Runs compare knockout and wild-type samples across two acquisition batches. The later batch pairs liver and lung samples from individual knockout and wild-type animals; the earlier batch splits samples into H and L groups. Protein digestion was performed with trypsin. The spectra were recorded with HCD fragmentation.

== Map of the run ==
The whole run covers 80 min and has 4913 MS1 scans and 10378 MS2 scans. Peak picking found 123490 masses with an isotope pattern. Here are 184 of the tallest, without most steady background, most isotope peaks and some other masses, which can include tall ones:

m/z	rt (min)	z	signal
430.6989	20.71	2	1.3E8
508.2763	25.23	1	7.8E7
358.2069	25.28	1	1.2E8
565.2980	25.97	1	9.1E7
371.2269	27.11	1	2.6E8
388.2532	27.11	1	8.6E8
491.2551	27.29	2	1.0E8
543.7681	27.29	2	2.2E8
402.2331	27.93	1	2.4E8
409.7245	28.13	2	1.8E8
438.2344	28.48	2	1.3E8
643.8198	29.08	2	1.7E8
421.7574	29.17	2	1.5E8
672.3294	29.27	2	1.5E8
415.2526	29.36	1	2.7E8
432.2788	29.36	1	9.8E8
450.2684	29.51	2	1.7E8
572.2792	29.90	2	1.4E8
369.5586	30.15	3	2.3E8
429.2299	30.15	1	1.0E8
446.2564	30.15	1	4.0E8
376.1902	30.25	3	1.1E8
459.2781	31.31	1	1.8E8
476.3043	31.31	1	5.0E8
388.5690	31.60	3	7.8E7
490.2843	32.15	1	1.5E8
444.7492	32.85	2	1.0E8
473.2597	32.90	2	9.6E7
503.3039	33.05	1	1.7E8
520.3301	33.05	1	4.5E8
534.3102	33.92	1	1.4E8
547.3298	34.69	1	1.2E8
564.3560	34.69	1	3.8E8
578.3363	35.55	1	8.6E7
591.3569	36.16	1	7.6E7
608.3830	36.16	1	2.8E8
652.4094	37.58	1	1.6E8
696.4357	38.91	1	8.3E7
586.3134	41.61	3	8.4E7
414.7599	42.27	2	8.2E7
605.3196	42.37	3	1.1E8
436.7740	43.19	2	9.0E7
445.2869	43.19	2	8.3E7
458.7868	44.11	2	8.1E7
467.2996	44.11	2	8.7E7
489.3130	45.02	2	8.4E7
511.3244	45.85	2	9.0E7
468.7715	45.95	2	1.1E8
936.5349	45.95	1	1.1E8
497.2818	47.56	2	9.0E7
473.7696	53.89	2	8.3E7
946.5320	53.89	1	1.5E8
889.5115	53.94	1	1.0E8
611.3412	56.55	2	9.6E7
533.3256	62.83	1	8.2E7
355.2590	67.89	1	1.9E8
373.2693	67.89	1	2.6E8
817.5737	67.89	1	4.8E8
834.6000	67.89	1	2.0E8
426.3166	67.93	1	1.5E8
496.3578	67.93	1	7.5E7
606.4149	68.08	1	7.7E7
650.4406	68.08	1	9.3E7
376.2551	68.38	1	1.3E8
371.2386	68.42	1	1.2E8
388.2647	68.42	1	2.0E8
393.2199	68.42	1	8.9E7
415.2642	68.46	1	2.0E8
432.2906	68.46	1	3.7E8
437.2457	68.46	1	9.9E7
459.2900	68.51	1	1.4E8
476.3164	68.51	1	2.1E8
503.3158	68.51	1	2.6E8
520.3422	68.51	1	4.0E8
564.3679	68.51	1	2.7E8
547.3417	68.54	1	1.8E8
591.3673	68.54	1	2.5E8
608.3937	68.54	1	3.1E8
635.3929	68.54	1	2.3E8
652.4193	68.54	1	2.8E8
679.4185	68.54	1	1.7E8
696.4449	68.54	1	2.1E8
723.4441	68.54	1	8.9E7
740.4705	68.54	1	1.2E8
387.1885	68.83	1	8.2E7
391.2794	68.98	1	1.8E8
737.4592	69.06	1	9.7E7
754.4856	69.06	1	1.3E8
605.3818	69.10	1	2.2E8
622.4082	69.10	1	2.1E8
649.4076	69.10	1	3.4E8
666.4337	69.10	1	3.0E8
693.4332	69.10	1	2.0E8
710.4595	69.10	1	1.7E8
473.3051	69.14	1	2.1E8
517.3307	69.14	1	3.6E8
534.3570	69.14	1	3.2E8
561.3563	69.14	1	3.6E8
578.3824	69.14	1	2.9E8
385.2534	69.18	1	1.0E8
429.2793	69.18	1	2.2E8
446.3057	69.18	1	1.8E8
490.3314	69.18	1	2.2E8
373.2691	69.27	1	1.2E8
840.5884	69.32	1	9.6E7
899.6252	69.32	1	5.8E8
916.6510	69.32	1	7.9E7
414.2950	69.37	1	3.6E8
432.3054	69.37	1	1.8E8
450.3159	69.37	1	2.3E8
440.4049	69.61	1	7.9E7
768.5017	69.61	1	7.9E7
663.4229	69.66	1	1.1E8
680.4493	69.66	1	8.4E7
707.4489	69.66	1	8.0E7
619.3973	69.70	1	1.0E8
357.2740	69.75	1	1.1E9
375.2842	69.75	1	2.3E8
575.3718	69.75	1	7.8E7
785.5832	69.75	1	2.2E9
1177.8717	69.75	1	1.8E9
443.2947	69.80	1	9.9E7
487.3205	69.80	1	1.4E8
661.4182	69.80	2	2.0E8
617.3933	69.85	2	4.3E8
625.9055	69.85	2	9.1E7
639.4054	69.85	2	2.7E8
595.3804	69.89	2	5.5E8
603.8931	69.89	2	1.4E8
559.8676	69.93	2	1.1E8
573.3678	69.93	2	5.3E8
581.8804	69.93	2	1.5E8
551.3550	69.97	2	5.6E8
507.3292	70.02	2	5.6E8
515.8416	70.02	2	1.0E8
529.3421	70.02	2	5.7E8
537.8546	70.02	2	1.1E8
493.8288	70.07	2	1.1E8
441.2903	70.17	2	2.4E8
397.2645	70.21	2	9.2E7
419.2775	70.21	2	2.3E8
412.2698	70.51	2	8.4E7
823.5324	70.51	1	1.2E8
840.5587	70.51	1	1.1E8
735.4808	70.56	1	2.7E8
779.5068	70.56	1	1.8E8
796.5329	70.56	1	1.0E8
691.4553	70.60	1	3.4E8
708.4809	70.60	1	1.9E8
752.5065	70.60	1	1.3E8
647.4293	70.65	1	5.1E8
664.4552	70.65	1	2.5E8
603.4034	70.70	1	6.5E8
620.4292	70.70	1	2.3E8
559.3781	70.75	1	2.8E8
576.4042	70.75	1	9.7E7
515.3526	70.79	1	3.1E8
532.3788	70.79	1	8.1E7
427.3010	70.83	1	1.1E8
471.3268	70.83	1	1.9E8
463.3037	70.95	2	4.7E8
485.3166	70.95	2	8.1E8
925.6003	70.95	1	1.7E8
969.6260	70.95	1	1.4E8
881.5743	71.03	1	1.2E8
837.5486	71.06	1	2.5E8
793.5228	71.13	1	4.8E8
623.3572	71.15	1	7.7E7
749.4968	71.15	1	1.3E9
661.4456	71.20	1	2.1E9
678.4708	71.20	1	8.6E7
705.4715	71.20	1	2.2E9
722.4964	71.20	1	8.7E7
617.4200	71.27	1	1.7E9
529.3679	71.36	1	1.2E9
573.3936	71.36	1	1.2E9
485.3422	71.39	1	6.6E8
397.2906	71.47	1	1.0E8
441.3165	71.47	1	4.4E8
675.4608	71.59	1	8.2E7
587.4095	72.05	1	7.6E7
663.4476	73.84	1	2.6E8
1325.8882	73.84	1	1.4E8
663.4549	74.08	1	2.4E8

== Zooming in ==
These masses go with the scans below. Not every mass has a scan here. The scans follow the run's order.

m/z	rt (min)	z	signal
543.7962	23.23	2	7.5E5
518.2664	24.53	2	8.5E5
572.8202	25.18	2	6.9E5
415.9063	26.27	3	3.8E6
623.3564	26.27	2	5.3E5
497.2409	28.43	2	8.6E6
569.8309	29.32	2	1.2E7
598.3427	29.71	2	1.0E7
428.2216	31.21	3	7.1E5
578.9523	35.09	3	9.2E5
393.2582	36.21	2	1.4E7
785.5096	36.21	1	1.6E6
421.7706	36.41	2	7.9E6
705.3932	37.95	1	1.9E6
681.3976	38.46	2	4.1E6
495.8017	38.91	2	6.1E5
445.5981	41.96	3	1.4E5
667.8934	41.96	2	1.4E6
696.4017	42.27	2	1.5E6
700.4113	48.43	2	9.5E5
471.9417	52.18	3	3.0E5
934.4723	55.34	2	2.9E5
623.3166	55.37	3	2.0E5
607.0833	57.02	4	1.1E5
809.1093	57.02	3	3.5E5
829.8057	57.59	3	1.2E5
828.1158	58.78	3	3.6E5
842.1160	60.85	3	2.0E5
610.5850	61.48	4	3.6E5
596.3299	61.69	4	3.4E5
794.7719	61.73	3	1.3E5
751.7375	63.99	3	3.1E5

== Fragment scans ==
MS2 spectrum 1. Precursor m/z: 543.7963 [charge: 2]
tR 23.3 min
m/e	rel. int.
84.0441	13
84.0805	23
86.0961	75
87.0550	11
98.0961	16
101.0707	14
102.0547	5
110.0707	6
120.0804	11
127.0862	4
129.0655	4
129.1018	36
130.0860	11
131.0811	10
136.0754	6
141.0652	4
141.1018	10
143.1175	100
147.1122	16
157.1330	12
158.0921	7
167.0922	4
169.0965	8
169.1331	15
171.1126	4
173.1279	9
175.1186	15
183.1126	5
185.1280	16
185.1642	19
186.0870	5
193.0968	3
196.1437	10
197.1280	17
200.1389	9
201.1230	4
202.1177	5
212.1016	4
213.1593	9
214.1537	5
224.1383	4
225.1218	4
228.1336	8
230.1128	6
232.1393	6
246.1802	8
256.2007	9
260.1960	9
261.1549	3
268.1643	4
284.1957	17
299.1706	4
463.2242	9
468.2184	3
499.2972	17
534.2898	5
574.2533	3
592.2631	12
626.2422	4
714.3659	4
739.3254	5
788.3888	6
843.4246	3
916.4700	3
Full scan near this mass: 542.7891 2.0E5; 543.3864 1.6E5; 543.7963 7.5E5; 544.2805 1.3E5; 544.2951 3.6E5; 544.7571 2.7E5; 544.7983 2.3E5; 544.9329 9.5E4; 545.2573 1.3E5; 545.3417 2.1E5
Peptide call: (cam)-IGQQEVEVK
Match confidence: very weak, 35%
Peak annotations: 84.0441 Imm-E-H2O; 84.0805 Imm-K-NH3; 86.0961 Imm-L/I; 101.0707 Imm-Q; 102.0547 Imm-E; 129.1018 y1-H2O+; 130.0860 y1-NH3+; 143.1175 a1+; 147.1122 y1+; 171.1126 b1+; 200.1389 a2+; 228.1336 b2+; 246.1802 y2+; 714.3659 y6-NH3+; 916.4700 y8+

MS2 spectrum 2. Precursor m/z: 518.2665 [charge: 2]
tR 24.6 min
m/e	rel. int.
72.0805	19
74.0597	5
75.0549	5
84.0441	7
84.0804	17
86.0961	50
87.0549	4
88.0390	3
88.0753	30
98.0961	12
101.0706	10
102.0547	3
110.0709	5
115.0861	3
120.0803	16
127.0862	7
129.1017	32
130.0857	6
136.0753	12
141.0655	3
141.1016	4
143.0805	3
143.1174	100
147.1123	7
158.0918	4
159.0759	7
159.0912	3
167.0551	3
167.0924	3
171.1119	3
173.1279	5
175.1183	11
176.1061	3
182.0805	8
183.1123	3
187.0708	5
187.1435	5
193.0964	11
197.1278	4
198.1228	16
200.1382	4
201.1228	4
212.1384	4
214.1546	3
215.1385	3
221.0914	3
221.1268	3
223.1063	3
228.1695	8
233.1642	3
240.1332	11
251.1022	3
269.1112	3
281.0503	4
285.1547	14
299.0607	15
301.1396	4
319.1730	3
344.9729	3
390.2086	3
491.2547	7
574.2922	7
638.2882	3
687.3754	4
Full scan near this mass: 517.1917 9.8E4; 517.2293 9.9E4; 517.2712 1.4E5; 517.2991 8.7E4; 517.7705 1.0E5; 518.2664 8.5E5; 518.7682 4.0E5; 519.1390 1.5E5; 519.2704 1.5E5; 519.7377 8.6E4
Peptide call: (cam)-LNIM(ox)TAGSR
Match confidence: moderate, 75%
Peak annotations: 74.0597 Imm-T; 86.0961 Imm-L/I; 87.0549 Imm-N; 143.1174 a1+; 158.0918 y1-NH3+; 171.1119 b1+; 175.1183 y1+; 285.1547 b2+; 319.1730 y3+; 390.2086 y4+; 491.2547 y5+; 574.2922 y6-CH4SO+; 638.2882 y6+; 687.3754 y7-CH4SO+

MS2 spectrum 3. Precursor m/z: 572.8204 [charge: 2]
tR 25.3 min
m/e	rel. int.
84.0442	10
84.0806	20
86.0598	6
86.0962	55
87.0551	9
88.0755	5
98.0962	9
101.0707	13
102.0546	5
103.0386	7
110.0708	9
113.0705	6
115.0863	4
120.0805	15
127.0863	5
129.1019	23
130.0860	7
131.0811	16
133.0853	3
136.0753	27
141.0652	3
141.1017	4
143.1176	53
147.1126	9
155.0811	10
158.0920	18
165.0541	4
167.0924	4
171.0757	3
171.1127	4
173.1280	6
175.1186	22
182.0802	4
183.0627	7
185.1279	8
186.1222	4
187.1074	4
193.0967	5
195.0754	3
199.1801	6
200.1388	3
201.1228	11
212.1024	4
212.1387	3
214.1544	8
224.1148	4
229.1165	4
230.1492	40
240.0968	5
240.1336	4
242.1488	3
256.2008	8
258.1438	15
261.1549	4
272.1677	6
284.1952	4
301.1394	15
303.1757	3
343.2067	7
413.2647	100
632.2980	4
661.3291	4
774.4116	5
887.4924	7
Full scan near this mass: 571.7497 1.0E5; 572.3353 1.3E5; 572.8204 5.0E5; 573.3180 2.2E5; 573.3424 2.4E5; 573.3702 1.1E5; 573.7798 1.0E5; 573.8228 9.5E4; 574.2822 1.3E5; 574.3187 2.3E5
Peptide call: (cam)-TVIITQEQR
Match confidence: weak, 60%
Peak annotations: 84.0442 Imm-E-H2O; 86.0962 Imm-L/I; 101.0707 Imm-Q; 102.0546 Imm-E; 131.0811 a1+; 158.0920 y1-NH3+; 175.1186 y1+; 230.1492 a2+; 240.1336 b2-H2O+; 258.1438 b2+; 303.1757 y2+; 661.3291 y5+; 774.4116 y6+; 887.4924 y7+

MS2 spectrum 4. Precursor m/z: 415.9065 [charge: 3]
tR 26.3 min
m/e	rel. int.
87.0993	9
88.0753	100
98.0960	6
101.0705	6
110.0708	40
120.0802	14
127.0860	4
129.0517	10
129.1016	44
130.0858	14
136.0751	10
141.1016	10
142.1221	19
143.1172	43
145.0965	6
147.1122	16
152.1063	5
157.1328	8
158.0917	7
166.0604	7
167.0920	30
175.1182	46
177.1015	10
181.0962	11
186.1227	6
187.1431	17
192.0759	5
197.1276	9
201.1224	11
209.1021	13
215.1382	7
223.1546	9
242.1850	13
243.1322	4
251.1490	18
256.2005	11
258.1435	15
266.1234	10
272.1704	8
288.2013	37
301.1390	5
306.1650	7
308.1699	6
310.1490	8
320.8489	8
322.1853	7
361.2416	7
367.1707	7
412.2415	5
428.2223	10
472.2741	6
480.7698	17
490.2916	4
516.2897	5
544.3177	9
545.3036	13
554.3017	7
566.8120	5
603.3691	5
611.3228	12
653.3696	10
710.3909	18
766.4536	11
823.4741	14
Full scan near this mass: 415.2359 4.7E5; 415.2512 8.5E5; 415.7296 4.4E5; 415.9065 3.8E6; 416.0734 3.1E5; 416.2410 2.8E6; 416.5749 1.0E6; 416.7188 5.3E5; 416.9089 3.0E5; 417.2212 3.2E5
Peptide call: ITAHLVH(cam)ELR
Match confidence: moderate, 65%
Alternatives: ITAHLVHE(cam)LR - very weak, 10%
Too few site-determining ions to place the modification firmly.
Peak annotations, assuming the first: 110.0708 Imm-H; 158.0917 y1-NH3+; 175.1182 y1+; 187.1431 a2+; 197.1276 b2-H2O+; 215.1382 b2+; 288.2013 y2+; 306.1650 y4++; 310.1490 internal TAH; 320.8489 y7+++; 322.1853 internal AHL; 412.2415 y6++; 480.7698 y7++; 516.2897 y8++; 566.8120 y9++; 611.3228 y4+; 710.3909 y5+; 823.4741 y6+

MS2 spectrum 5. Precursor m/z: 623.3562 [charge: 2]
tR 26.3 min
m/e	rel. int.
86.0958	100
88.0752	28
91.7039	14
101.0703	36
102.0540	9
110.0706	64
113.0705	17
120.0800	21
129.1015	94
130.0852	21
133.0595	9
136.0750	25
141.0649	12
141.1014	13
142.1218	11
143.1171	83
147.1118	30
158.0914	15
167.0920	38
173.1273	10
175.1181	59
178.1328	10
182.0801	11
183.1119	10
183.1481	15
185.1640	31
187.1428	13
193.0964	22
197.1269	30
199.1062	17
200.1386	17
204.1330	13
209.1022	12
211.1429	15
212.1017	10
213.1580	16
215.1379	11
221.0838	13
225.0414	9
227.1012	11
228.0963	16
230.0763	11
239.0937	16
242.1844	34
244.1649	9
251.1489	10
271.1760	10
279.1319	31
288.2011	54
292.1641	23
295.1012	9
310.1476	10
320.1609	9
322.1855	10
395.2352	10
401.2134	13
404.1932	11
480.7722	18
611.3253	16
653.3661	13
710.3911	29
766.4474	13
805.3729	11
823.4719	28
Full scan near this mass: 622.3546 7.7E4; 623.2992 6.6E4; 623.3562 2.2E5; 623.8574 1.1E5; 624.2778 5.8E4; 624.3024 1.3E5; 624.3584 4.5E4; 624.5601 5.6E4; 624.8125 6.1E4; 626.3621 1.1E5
Peptide call: ITAHLVH(cam)ELR
Match confidence: moderate, 65%
Alternatives: ITAHLVHE(cam)LR - very weak, 10%
Too few site-determining ions to place the modification firmly.
Peak annotations, assuming the first: 86.0958 Imm-L/I; 102.0540 Imm-E; 110.0706 Imm-H; 158.0914 y1-NH3+; 175.1181 y1+; 187.1428 a2+; 197.1269 b2-H2O+; 215.1379 b2+; 271.1760 y2-NH3+; 288.2011 y2+; 310.1476 internal TAH; 322.1855 internal AHL; 480.7722 y7++; 611.3253 y4+; 710.3911 y5+; 823.4719 y6+

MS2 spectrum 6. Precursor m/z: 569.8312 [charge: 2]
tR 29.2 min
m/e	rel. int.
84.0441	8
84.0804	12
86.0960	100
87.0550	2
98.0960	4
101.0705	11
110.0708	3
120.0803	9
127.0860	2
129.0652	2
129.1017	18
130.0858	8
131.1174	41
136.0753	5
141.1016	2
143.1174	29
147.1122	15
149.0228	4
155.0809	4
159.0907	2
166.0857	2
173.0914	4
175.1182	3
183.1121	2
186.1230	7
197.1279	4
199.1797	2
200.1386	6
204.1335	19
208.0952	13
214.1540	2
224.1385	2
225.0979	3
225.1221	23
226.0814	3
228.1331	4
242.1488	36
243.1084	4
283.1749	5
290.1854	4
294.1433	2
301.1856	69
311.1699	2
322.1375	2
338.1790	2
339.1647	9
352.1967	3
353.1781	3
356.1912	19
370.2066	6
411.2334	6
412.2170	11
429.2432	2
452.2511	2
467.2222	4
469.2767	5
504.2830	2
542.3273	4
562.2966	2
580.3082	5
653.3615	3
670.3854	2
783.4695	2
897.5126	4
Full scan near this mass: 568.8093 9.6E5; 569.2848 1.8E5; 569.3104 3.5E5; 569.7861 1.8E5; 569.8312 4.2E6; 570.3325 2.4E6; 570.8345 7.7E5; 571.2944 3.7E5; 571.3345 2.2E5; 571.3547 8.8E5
Peptide call: LQNLQLQPGK
Match confidence: very strong, 98%
Peak annotations: 84.0441 Imm-Q-NH3; 84.0804 Imm-K-NH3; 86.0960 Imm-L/I; 87.0550 Imm-N; 101.0705 Imm-Q; 127.0860 internal PG-CO; 129.1017 y1-H2O+; 130.0858 y1-NH3+; 147.1122 y1+; 155.0809 internal PG; 186.1230 y2-H2O+; 200.1386 internal NL-CO; 204.1335 y2+; 214.1540 a2+; 224.1385 b2-H2O+; 225.1221 b2-NH3+; 228.1331 internal NL; 242.1488 b2+; 243.1084 internal QN; 283.1749 y3-H2O+; 301.1856 y3+; 338.1790 b3-H2O+; 339.1647 b3-NH3+; 356.1912 b3+; 370.2066 internal QLQ; 411.2334 y4-H2O+; 412.2170 y4-NH3+; 429.2432 y4+; 452.2511 b4-NH3+; 469.2767 b4+; 542.3273 y5+; 580.3082 b5-NH3+; 653.3615 y6-NH3+; 670.3854 y6+; 783.4695 y7+; 897.5126 y8+

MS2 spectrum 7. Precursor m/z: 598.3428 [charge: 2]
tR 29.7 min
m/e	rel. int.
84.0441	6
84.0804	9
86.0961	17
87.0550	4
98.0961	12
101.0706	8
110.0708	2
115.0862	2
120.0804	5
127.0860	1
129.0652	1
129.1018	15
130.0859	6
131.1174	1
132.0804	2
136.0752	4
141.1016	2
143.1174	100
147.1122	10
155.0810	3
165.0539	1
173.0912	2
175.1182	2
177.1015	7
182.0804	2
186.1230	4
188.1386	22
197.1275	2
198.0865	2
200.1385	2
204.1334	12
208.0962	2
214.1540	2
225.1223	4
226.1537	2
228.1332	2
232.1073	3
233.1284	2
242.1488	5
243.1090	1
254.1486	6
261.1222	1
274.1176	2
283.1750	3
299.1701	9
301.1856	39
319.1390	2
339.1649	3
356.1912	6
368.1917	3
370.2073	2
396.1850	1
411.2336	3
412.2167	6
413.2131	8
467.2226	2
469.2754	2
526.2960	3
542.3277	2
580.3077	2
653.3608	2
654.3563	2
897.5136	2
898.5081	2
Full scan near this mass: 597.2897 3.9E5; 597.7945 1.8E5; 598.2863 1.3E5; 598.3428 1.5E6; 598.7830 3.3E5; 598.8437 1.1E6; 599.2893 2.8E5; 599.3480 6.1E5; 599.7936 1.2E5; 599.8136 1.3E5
Relative to scan 6, this peptide measures about 57.02 Da heavier. Shared peaks include scan 6's y1+, y2+, y3+, y5+ and y8+. Shifted by that mass: that scan's b2+ to 299.1701, b3+ to 413.2131, b4+ to 526.2960.
Peptide call: (cam)-LQNLQLQPGK
Match confidence: moderate, 75%
Peak annotations: 84.0441 Imm-Q-NH3; 84.0804 Imm-K-NH3; 86.0961 Imm-L/I; 87.0550 Imm-N; 101.0706 Imm-Q; 127.0860 internal PG-CO; 129.1018 y1-H2O+; 130.0859 y1-NH3+; 143.1174 a1+; 147.1122 y1+; 155.0810 internal PG; 186.1230 y2-H2O+; 200.1385 internal NL-CO; 204.1334 y2+; 214.1540 internal LQ-CO; 228.1332 internal NL; 242.1488 internal LQ; 243.1090 internal QN; 283.1750 y3-H2O+; 299.1701 b2+; 301.1856 y3+; 356.1912 internal QNL; 370.2073 internal QLQ; 396.1850 b3-NH3+; 411.2336 y4-H2O+; 412.2167 y4-NH3+; 413.2131 b3+; 469.2754 internal NLQL; 526.2960 b4+; 542.3277 y5+; 653.3608 y6-NH3+; 654.3563 b5+; 897.5136 y8+

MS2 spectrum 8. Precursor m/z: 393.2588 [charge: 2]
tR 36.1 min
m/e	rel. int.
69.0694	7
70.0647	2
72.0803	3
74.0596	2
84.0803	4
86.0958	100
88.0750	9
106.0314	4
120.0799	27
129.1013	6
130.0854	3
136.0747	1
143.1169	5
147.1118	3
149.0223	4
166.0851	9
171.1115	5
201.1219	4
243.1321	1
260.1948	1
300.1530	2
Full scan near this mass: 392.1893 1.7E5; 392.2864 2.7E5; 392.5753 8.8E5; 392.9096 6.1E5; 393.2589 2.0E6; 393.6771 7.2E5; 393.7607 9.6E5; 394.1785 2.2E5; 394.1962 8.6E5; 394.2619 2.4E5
Peptide call: IGIEIIK
Match confidence: strong, 85%
Peak annotations: 84.0803 Imm-K-NH3; 86.0958 Imm-L/I; 129.1013 y1-H2O+; 130.0854 y1-NH3+; 143.1169 a2+; 147.1118 y1+; 171.1115 b2+; 243.1321 internal IE; 260.1948 y2+; 300.1530 internal GIE

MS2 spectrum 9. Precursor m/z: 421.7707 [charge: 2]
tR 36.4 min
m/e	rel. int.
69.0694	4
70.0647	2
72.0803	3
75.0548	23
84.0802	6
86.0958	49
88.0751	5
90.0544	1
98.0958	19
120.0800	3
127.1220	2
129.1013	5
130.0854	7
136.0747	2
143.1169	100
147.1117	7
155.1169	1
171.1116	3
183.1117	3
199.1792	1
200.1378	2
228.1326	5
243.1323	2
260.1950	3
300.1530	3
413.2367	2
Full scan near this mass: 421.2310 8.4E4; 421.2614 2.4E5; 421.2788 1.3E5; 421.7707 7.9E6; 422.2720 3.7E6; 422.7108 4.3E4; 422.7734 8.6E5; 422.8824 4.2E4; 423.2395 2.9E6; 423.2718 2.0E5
Peptide call: no peptide assigned

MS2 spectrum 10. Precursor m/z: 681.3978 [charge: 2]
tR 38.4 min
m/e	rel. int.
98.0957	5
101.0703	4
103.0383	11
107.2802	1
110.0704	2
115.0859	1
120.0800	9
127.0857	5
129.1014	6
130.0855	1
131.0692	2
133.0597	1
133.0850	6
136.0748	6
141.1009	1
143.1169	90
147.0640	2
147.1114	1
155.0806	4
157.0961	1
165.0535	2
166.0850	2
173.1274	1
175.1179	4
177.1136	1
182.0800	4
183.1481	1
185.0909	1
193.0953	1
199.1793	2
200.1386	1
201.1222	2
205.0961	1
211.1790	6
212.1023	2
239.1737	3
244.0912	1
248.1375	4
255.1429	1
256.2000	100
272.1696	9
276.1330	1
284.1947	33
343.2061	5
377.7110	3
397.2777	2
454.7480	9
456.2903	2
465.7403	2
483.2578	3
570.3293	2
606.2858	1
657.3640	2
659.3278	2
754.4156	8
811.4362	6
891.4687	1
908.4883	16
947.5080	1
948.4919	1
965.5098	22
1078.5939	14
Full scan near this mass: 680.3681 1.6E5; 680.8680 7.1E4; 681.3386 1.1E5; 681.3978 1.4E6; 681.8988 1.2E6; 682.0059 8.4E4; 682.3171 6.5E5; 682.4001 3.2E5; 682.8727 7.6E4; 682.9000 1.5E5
Peptide call: (cam)-LLLGPGPSNLAPR
Match confidence: moderate, 70%
Peak annotations: 127.0857 internal GP-CO; 143.1169 a1+; 155.0806 internal GP; 157.0961 internal PS-CO; 175.1179 y1+; 185.0909 internal PS; 212.1023 internal GPG; 255.1429 y2-NH3+; 256.2000 a2+; 272.1696 y2+; 284.1947 b2+; 343.2061 y3+; 377.7110 y7++; 397.2777 b3+; 454.7480 y9++; 456.2903 y4+; 483.2578 y10++; 570.3293 y5+; 657.3640 y6+; 754.4156 y7+; 811.4362 y8+; 891.4687 y9-NH3+; 908.4883 y9+; 948.4919 y10-NH3+; 965.5098 y10+; 1078.5939 y11+

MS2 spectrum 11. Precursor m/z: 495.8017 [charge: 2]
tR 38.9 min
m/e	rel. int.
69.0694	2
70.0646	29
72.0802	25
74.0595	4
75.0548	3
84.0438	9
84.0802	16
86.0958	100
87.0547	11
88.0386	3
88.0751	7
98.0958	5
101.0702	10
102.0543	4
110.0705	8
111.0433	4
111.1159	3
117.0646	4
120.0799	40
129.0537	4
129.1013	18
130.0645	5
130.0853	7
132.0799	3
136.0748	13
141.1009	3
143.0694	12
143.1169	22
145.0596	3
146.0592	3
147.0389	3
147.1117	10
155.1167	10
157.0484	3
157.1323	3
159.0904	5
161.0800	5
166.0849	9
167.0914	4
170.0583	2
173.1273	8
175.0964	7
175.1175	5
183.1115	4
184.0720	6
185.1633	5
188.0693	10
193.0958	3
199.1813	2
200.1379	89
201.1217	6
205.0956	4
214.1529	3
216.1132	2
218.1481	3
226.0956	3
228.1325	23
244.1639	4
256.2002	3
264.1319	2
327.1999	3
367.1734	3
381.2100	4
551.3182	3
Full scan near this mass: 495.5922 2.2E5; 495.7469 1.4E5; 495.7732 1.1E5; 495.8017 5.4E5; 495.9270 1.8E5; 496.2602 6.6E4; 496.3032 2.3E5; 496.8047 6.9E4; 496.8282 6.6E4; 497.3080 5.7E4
Peptide call: (cam)-GLVLGIYAK
Match confidence: moderate, 70%
Peak annotations: 72.0802 Imm-V; 84.0802 Imm-K-NH3; 86.0958 Imm-L/I; 87.0547 a1+; 129.1013 y1-H2O+; 130.0853 y1-NH3+; 136.0748 Imm-Y; 147.1117 y1+; 200.1379 a2+; 201.1217 y2-NH3+; 218.1481 y2+; 228.1325 b2+; 327.1999 b3+; 381.2100 y3+; 551.3182 y5+

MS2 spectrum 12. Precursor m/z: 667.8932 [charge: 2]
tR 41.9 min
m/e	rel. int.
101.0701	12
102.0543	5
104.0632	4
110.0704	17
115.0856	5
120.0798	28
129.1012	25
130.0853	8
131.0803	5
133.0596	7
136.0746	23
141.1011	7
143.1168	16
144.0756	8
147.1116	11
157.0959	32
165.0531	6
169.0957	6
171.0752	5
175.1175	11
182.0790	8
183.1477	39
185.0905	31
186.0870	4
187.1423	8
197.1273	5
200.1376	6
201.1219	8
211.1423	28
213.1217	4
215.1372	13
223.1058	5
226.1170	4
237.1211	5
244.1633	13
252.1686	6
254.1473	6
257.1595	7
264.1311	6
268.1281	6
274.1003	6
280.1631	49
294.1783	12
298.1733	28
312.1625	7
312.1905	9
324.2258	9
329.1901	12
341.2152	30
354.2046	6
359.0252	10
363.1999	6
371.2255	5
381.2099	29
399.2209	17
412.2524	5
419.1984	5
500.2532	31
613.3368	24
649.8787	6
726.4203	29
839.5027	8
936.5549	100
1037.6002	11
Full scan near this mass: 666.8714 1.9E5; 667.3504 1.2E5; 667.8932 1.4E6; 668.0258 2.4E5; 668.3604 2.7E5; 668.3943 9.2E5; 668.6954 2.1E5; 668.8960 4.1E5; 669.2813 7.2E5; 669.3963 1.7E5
Peptide call: SPLTPILLGNPGR
Match confidence: very strong, 99%
Peak annotations: 157.0959 a2+; 175.1175 y1+; 183.1477 internal PL-CO; 185.0905 b2+; 187.1423 internal LT-CO; 197.1273 internal LT-H2O; 211.1423 internal PL; 215.1372 internal LT; 280.1631 b3-H2O+; 294.1783 internal PLT-H2O; 298.1733 b3+; 312.1625 y3-NH3+; 312.1905 internal PLT; 324.2258 internal PIL; 329.1901 y3+; 371.2255 a4+; 381.2099 b4-H2O+; 399.2209 b4+; 500.2532 y5+; 613.3368 y6+; 726.4203 y7+; 839.5027 y8+; 936.5549 y9+; 1037.6002 y10+

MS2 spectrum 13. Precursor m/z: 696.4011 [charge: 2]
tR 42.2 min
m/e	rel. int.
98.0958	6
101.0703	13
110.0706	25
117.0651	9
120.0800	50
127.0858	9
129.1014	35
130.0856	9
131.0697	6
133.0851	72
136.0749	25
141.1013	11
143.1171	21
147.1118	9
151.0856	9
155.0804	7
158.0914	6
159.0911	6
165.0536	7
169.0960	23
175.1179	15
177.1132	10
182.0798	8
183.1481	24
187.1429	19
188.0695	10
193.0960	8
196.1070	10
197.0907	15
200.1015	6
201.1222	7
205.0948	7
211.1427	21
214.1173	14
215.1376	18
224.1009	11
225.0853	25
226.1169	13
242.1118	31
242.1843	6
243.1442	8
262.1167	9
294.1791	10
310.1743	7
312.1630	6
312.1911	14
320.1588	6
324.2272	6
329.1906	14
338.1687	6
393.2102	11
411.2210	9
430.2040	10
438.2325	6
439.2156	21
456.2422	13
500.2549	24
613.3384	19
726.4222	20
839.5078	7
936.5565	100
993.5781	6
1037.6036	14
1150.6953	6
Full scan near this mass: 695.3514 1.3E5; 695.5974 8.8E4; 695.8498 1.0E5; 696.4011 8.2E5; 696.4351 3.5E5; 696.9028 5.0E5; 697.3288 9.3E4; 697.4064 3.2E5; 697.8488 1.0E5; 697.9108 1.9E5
Relative to scan 12, the neutral mass is about 57.02 Da heavier. Recurring here: scan 12's y1+, y3+, y5+, y6+, y7+, y8+, y9+ and y10+. Shifted by that mass: that scan's b2+ to 242.1118, b4+ to 456.2422.
Peptide call: (cam)-SPLTPILLGNPGR
Match confidence: moderate, 70%
Peak annotations: 117.0651 a1+; 158.0914 y1-NH3+; 175.1179 y1+; 214.1173 a2+; 224.1009 b2-H2O+; 242.1118 b2+; 294.1791 internal PLT-H2O; 312.1630 y3-NH3+; 312.1911 internal PLT; 324.2272 internal PIL; 329.1906 y3+; 438.2325 b4-H2O+; 456.2422 b4+; 500.2549 y5+; 613.3384 y6+; 726.4222 y7+; 839.5078 y8+; 936.5565 y9+; 1037.6036 y10+; 1150.6953 y11+

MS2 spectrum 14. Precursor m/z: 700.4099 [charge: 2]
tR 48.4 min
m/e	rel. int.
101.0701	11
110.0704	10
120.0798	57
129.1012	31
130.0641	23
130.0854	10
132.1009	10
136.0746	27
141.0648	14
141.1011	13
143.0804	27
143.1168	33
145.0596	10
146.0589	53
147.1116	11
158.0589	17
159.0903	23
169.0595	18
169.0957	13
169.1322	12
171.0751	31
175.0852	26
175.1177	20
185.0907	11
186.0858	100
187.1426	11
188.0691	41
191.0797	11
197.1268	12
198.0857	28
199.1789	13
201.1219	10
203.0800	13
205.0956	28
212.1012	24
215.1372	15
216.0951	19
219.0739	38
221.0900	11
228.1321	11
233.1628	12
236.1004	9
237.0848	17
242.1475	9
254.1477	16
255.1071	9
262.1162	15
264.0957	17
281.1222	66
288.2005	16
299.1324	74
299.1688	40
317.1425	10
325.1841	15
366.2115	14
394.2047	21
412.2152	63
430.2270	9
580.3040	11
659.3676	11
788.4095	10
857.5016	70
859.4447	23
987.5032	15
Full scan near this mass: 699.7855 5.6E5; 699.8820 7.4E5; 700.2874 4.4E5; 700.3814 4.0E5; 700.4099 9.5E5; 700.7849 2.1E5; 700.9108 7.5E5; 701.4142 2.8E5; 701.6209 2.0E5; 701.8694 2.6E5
Peptide call: (cam)-GTTLIPNLSSVLK
Match confidence: very weak, 35%
Peak annotations: 129.1012 y1-H2O+; 130.0854 y1-NH3+; 147.1116 y1+; 198.0857 b2-H2O+; 216.0951 b2+; 299.1324 b3-H2O+; 317.1425 b3+; 325.1841 internal IPN; 412.2152 b4-H2O+; 430.2270 b4+; 857.5016 y8+

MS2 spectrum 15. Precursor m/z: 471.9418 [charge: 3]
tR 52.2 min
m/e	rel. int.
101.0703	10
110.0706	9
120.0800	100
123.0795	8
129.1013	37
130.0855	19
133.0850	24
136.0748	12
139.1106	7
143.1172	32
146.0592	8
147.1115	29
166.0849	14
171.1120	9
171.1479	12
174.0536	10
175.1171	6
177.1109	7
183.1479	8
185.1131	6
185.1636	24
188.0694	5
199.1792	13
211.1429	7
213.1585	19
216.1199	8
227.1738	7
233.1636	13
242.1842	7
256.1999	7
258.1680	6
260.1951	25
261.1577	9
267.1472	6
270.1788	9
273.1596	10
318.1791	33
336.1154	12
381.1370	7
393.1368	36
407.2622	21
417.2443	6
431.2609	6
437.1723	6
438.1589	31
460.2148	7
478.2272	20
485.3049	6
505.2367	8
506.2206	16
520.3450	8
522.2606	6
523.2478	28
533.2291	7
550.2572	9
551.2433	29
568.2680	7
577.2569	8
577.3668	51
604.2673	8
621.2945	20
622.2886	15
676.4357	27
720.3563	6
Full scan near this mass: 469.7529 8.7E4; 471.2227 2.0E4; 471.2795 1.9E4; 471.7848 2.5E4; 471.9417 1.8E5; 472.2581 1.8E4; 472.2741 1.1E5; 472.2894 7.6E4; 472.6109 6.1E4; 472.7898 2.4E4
Peptide call: QPD(cam)GIAVVGIFLK
Match confidence: very weak, 35%
Alternatives: (cam)-QPDGIAVVGIFLK - very weak, 35%
Too few site-determining ions to place the modification firmly.
Peak annotations, assuming the first: 101.0703 a1+; 120.0800 Imm-F; 129.1013 y1-H2O+; 130.0855 y1-NH3+; 143.1172 internal GI-CO; 147.1115 y1+; 171.1120 internal GI; 233.1636 internal IF-CO; 242.1842 y2-H2O+; 260.1951 y2+; 261.1577 internal IF; 270.1788 internal AVV; 318.1791 internal GIF; 381.1370 b3-NH3+; 407.2622 y3+; 417.2443 internal VGIF; 431.2609 internal GIFL; 437.1723 b4-H2O+; 438.1589 b4-NH3+; 520.3450 y4+; 550.2572 b5-H2O+; 551.2433 b5-NH3+; 568.2680 b5+; 577.3668 y5+; 621.2945 b6-H2O+; 676.4357 y6+; 720.3563 b7-H2O+

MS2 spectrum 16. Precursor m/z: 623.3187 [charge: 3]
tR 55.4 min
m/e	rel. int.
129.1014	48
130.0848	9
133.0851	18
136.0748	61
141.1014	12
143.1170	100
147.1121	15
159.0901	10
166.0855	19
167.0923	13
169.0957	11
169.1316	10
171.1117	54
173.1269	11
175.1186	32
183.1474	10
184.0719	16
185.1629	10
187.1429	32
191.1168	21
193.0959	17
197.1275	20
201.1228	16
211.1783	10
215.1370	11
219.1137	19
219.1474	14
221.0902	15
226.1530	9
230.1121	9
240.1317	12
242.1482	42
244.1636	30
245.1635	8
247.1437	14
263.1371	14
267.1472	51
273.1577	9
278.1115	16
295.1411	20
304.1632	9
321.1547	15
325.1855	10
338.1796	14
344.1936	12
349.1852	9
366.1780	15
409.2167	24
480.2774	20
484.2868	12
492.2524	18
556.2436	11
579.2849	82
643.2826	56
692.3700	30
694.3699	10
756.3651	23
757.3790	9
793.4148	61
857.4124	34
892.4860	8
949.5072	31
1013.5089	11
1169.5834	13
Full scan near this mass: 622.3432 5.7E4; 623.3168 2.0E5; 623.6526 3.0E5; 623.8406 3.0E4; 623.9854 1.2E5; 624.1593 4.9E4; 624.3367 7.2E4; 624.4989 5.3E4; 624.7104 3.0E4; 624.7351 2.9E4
Peptide call: GLAFFVGYGVTLSM(ox)AYR
Match confidence: very strong, 99%
Peak annotations: 136.0748 Imm-Y; 143.1170 a2+; 171.1117 b2+; 175.1186 y1+; 242.1482 b3+; 278.1115 internal GYG; 304.1632 internal FVG; 321.1547 y2-NH3+; 338.1796 y2+; 366.1780 internal AFF; 409.2167 y3+; 492.2524 y4-CH4SO+; 579.2849 y5-CH4SO+; 643.2826 y5+; 692.3700 b7+; 756.3651 y6+; 793.4148 y7-CH4SO+; 857.4124 y7+; 892.4860 y8-CH4SO+; 949.5072 y9-CH4SO+; 1013.5089 y9+; 1169.5834 y11-CH4SO+

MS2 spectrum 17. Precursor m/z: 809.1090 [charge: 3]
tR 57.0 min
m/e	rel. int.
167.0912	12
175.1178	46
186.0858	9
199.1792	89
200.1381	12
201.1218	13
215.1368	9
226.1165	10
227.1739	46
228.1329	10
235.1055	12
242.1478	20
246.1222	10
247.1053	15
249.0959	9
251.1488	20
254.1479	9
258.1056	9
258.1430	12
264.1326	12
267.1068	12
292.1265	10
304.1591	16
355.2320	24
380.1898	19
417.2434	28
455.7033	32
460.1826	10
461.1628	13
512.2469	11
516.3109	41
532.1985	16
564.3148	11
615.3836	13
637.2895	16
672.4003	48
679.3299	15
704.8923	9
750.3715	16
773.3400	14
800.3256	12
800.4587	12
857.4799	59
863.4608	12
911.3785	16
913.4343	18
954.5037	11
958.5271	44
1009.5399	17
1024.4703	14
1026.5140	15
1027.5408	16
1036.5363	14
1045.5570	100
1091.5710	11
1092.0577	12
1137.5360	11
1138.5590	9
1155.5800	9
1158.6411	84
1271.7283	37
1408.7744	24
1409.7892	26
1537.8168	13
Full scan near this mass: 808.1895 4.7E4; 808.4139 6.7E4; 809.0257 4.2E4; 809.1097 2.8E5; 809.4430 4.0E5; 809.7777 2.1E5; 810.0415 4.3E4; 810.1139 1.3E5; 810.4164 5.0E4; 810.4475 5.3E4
Peptide call: LLQYADALEHLLSTGQGVVLER
Match confidence: very strong, 99%
Peak annotations: 175.1178 y1+; 186.0858 internal GQ; 199.1792 a2+; 201.1218 internal LS; 227.1739 b2+; 235.1055 internal YA; 242.1478 internal LQ; 249.0959 internal EH-H2O; 251.1488 internal HL; 258.1056 internal ADA; 264.1326 internal QY-CO; 267.1068 internal EH; 292.1265 internal QY; 304.1591 y2+; 355.2320 b3+; 380.1898 internal LEH; 417.2434 y3+; 516.3109 y4+; 615.3836 y5+; 672.4003 y6+; 704.8923 y13++; 800.4587 y7+; 857.4799 y8+; 954.5037 y18++; 958.5271 y9+; 1027.5408 y10-H2O+; 1045.5570 y10+; 1158.6411 y11+; 1271.7283 y12+; 1408.7744 y13+; 1409.7892 y13+ isotope; 1537.8168 y14+

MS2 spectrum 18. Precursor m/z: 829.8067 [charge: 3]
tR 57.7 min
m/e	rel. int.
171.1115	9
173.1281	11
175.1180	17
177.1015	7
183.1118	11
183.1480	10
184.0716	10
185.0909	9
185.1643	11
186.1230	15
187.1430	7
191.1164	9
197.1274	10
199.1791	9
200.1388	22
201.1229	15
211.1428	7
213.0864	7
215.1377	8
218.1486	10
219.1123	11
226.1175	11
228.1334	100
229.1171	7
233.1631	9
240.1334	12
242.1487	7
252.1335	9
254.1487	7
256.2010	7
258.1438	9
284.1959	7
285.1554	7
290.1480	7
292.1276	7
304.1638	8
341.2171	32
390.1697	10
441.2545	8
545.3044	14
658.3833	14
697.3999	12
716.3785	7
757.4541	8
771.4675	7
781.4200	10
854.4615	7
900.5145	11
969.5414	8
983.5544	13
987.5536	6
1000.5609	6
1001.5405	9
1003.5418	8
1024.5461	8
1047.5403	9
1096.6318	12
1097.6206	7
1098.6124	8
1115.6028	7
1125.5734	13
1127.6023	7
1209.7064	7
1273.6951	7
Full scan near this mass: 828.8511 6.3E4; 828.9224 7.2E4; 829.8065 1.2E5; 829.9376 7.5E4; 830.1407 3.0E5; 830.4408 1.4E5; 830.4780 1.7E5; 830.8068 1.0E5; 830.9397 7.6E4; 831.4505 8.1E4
Peptide call: (cam)-IGLFGGAGVGKTVLIM(ox)ELINNVAK
Match confidence: strong, 90%
Peak annotations: 171.1115 b1+; 200.1388 a2+; 201.1229 y2-NH3+; 218.1486 y2+; 228.1334 b2+; 285.1554 internal NVA; 341.2171 b3+; 390.1697 internal IM(ox)E; 545.3044 b5+; 658.3833 y6+; 771.4675 y7+; 900.5145 y8+; 1000.5609 y20++; 1047.5403 y9+; 1096.6318 y10-CH4SO+; 1097.6206 b12-H2O+; 1115.6028 b12+; 1209.7064 y11-CH4SO+; 1273.6951 y11+

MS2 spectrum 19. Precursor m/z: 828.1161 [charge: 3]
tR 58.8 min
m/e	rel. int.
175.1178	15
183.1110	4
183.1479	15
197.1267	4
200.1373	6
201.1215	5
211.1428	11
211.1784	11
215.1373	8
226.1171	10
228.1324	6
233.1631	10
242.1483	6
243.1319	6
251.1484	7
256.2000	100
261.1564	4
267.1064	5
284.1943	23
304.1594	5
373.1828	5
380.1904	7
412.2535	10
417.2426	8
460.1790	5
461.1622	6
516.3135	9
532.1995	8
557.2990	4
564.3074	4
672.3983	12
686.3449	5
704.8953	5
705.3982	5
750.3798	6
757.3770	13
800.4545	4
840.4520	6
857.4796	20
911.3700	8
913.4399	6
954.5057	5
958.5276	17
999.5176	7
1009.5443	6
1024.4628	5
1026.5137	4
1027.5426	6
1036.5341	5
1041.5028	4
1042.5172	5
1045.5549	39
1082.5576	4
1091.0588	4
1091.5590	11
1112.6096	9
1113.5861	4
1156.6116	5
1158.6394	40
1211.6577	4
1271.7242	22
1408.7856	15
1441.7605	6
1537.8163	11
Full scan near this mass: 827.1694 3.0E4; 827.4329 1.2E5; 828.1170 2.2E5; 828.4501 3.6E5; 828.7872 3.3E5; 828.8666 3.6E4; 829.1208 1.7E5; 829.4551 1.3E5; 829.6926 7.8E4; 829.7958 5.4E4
Against scan 17, this peptide measures about 57.02 Da heavier. Recurring here: scan 17's y9+, y10+, y11+, y12+, y13+, y13++, y14+ and y18++. Moved by the same mass: scan 17's b2+ to 284.1943, b3+ to 412.2535.
Peptide call: (cam)-LLQYADALEHLLSTGQGVVLER
Match confidence: strong, 85%
Peak annotations: 175.1178 y1+; 183.1110 internal LS-H2O; 201.1215 internal LS; 215.1373 internal LE-CO; 242.1483 internal LQ; 243.1319 internal LE; 251.1484 internal HL; 256.2000 a2+; 267.1064 internal EH; 284.1943 b2+; 304.1594 y2+; 380.1904 internal LEH; 412.2535 b3+; 417.2426 y3+; 516.3135 y4+; 557.2990 b4-H2O+; 672.3983 y6+; 704.8953 y13++; 705.3982 y13++ isotope; 800.4545 y7+; 840.4520 y8-NH3+; 857.4796 y8+; 954.5057 y18++; 958.5276 y9+; 1027.5426 y10-H2O+; 1045.5549 y10+; 1091.0588 y20-H2O++; 1091.5590 y20-NH3++; 1156.6116 y21++; 1158.6394 y11+; 1271.7242 y12+; 1408.7856 y13+; 1537.8163 y14+

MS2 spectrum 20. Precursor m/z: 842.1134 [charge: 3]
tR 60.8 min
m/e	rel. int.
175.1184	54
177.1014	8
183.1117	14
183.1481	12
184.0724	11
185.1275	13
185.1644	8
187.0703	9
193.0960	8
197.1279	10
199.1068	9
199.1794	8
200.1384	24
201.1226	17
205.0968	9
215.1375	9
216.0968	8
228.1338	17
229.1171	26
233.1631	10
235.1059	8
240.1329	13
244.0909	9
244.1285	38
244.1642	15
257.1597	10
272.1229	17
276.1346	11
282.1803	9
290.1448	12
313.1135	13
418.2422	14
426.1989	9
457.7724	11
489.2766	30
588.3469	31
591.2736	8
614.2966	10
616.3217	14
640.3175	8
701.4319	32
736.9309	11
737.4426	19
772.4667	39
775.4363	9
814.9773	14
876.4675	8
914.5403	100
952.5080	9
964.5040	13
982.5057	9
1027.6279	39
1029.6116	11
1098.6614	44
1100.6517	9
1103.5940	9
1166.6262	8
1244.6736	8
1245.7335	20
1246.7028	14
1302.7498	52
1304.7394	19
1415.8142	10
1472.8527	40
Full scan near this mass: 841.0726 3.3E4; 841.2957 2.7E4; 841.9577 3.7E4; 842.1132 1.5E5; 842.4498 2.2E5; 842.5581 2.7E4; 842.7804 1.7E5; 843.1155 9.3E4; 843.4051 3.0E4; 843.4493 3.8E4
Peptide call: LDAGSFGTM(ox)GVGLGFAIAAALVAKDR
Match confidence: very strong, 99%
Peak annotations: 175.1184 y1+; 177.1014 internal FG-CO; 185.1275 internal AI; 187.0703 internal DA; 200.1384 internal AK; 201.1226 a2+; 205.0968 internal FG; 216.0968 internal AGS; 228.1338 internal GLG; 229.1171 b2+; 235.1059 internal SF; 244.0909 internal DAG; 244.1285 internal KD; 276.1346 internal GFA; 290.1448 y2+; 418.2422 y3+; 426.1989 b5-H2O+; 457.7724 y9++; 489.2766 y4+; 588.3469 y5+; 591.2736 b6+; 701.4319 y6+; 736.9309 y15++; 772.4667 y7+; 814.9773 y17++; 914.5403 y9+; 1027.6279 y10+; 1098.6614 y11+; 1245.7335 y12+; 1302.7498 y13+; 1472.8527 y15+

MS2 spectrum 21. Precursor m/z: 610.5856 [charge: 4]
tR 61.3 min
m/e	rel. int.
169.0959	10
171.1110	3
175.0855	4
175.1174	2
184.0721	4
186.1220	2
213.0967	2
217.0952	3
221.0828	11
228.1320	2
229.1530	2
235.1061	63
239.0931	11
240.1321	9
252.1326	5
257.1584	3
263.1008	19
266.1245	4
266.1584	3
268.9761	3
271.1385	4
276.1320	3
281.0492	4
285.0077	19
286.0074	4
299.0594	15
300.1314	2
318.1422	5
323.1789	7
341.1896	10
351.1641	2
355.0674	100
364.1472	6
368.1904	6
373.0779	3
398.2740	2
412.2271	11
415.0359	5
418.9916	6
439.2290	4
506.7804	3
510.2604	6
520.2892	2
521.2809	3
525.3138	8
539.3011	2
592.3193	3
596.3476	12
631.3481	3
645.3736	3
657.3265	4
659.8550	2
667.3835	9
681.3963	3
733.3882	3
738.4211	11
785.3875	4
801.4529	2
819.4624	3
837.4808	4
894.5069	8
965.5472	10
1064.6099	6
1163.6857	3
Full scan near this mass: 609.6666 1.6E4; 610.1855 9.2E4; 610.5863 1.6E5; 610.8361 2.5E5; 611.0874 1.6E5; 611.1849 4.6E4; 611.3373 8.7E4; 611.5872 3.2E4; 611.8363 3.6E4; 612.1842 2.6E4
Peptide call: DFTPAAQAAFQKVVAGVAAALAH(cam)K
Match confidence: moderate, 75%
Peak annotations: 228.1320 internal VAG; 235.1061 a2+; 240.1321 internal PAA; 263.1008 b2+; 271.1385 internal AAQ; 323.1789 y2-H2O+; 341.1896 y2+; 364.1472 b3+; 368.1904 internal PAAQ; 398.2740 internal KVVA; 412.2271 y3+; 439.2290 internal PAAQA; 510.2604 internal PAAQAA; 525.3138 y4+; 596.3476 y5+; 667.3835 y6+; 738.4211 y7+; 819.4624 y16++; 837.4808 y8+; 894.5069 y9+; 965.5472 y10+; 1064.6099 y11+; 1163.6857 y12+

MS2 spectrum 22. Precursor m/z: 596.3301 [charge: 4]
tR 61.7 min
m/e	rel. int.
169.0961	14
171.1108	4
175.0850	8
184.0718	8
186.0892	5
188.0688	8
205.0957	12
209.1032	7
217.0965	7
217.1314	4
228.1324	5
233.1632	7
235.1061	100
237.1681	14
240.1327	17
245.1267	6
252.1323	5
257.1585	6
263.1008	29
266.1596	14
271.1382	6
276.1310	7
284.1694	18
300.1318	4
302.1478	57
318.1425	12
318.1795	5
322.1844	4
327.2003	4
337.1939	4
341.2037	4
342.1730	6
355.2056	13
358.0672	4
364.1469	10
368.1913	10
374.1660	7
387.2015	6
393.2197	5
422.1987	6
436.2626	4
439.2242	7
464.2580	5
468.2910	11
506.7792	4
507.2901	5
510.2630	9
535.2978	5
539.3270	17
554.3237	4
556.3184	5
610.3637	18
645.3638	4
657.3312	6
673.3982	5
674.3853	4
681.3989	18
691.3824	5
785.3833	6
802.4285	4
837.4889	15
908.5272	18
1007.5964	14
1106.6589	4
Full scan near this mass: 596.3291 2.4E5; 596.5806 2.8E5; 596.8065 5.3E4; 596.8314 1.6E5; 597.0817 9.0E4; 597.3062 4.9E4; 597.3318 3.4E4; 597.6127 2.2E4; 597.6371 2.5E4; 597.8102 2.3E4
Peptide call: DFTPAAQAAFQKVVAGVAAALAHK
Match confidence: very strong, 99%
Peak annotations: 169.0961 internal PA; 171.1108 internal VA; 209.1032 internal AH; 228.1324 internal VAG; 235.1061 a2+; 240.1327 internal PAA; 257.1585 internal QK; 263.1008 b2+; 266.1596 y2-H2O+; 271.1382 internal AAQ; 276.1310 internal FQ; 284.1694 y2+; 322.1844 internal LAH; 327.2003 internal VVAG; 337.1939 y3-H2O+; 341.2037 y7++; 342.1730 internal AAQA; 355.2056 y3+; 364.1469 b3+; 368.1913 internal PAAQ; 393.2197 internal ALAH; 439.2242 internal PAAQA; 468.2910 y4+; 510.2630 internal PAAQAA; 539.3270 y5+; 610.3637 y6+; 673.3982 y14-NH3++; 681.3989 y7+; 837.4889 y9+; 908.5272 y10+; 1007.5964 y11+; 1106.6589 y12+

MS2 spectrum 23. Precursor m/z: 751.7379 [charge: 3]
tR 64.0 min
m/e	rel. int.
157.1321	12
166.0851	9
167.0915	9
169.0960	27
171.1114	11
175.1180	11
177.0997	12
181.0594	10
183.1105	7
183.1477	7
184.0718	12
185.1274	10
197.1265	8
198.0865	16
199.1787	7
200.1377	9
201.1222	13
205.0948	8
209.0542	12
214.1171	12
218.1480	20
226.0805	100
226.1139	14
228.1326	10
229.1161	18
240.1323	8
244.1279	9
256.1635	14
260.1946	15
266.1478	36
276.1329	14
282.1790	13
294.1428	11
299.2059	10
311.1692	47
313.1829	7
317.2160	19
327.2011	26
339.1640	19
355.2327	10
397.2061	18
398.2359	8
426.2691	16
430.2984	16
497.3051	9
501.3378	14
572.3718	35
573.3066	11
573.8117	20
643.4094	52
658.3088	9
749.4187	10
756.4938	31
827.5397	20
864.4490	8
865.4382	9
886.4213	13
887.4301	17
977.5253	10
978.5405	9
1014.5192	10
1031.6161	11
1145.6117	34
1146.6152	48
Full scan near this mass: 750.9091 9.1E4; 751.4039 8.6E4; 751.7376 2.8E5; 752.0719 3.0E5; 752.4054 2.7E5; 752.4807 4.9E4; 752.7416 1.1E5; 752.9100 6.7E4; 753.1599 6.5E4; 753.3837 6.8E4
Against scan 20, the neutral mass is about 271.13 Da lighter. Shared peaks include scan 20's b2+. Moved by the same mass: that scan's y4+ to 218.1480 (y2+ here), y5+ to 317.2160 (y3+ here), y6+ to 430.2984 (y4+ here), y7+ to 501.3378 (y5+ here), y9+ to 643.4094 (y7+ here).
Peptide call: LDAGSFGTM(ox)GVGLGFAIAAALVAK
Match confidence: strong, 90%
Peak annotations: 200.1377 y2-H2O+; 201.1222 a2+; 214.1171 internal GVG; 218.1480 y2+; 228.1326 internal GLG; 229.1161 b2+; 256.1635 internal AIA; 276.1329 internal GFA; 299.2059 y3-H2O+; 317.2160 y3+; 327.2011 internal GVGL; 339.1640 b4-H2O+; 355.2327 internal AALV; 430.2984 y4+; 501.3378 y5+; 572.3718 y6+; 643.4094 y7+; 756.4938 y8+; 827.5397 y9+; 977.5253 y21++; 1031.6161 y11+

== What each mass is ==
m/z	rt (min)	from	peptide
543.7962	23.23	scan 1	(cam)-IGQQEVEVK (only a guess)
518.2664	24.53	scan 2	(cam)-LNIM(ox)TAGSR (uncertain)
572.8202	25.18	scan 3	(cam)-TVIITQEQR (uncertain)
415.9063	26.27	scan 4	ITAHLVH(cam)ELR (uncertain)
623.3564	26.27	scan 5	ITAHLVH(cam)ELR (uncertain)
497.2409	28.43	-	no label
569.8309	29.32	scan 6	LQNLQLQPGK
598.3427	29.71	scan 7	(cam)-LQNLQLQPGK (uncertain)
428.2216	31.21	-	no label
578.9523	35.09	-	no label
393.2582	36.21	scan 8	IGIEIIK
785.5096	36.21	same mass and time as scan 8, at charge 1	IGIEIIK
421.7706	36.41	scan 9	no label
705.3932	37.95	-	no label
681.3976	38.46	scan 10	(cam)-LLLGPGPSNLAPR (uncertain)
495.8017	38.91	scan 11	(cam)-GLVLGIYAK (uncertain)
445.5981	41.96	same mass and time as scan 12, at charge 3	SPLTPILLGNPGR
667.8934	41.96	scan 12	SPLTPILLGNPGR
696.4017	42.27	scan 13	(cam)-SPLTPILLGNPGR (uncertain)
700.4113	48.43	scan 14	(cam)-GTTLIPNLSSVLK (only a guess)
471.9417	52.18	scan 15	QPD(cam)GIAVVGIFLK (only a guess)
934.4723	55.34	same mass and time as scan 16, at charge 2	GLAFFVGYGVTLSM(ox)AYR
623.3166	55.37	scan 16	GLAFFVGYGVTLSM(ox)AYR
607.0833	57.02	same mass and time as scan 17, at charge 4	LLQYADALEHLLSTGQGVVLER
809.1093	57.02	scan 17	LLQYADALEHLLSTGQGVVLER
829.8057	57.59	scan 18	(cam)-IGLFGGAGVGKTVLIM(ox)ELINNVAK
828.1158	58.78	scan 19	(cam)-LLQYADALEHLLSTGQGVVLER
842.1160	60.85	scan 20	LDAGSFGTM(ox)GVGLGFAIAAALVAKDR
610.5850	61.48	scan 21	DFTPAAQAAFQKVVAGVAAALAH(cam)K (uncertain)
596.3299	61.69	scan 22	DFTPAAQAAFQKVVAGVAAALAHK
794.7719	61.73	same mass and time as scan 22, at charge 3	DFTPAAQAAFQKVVAGVAAALAHK
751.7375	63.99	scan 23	LDAGSFGTM(ox)GVGLGFAIAAALVAK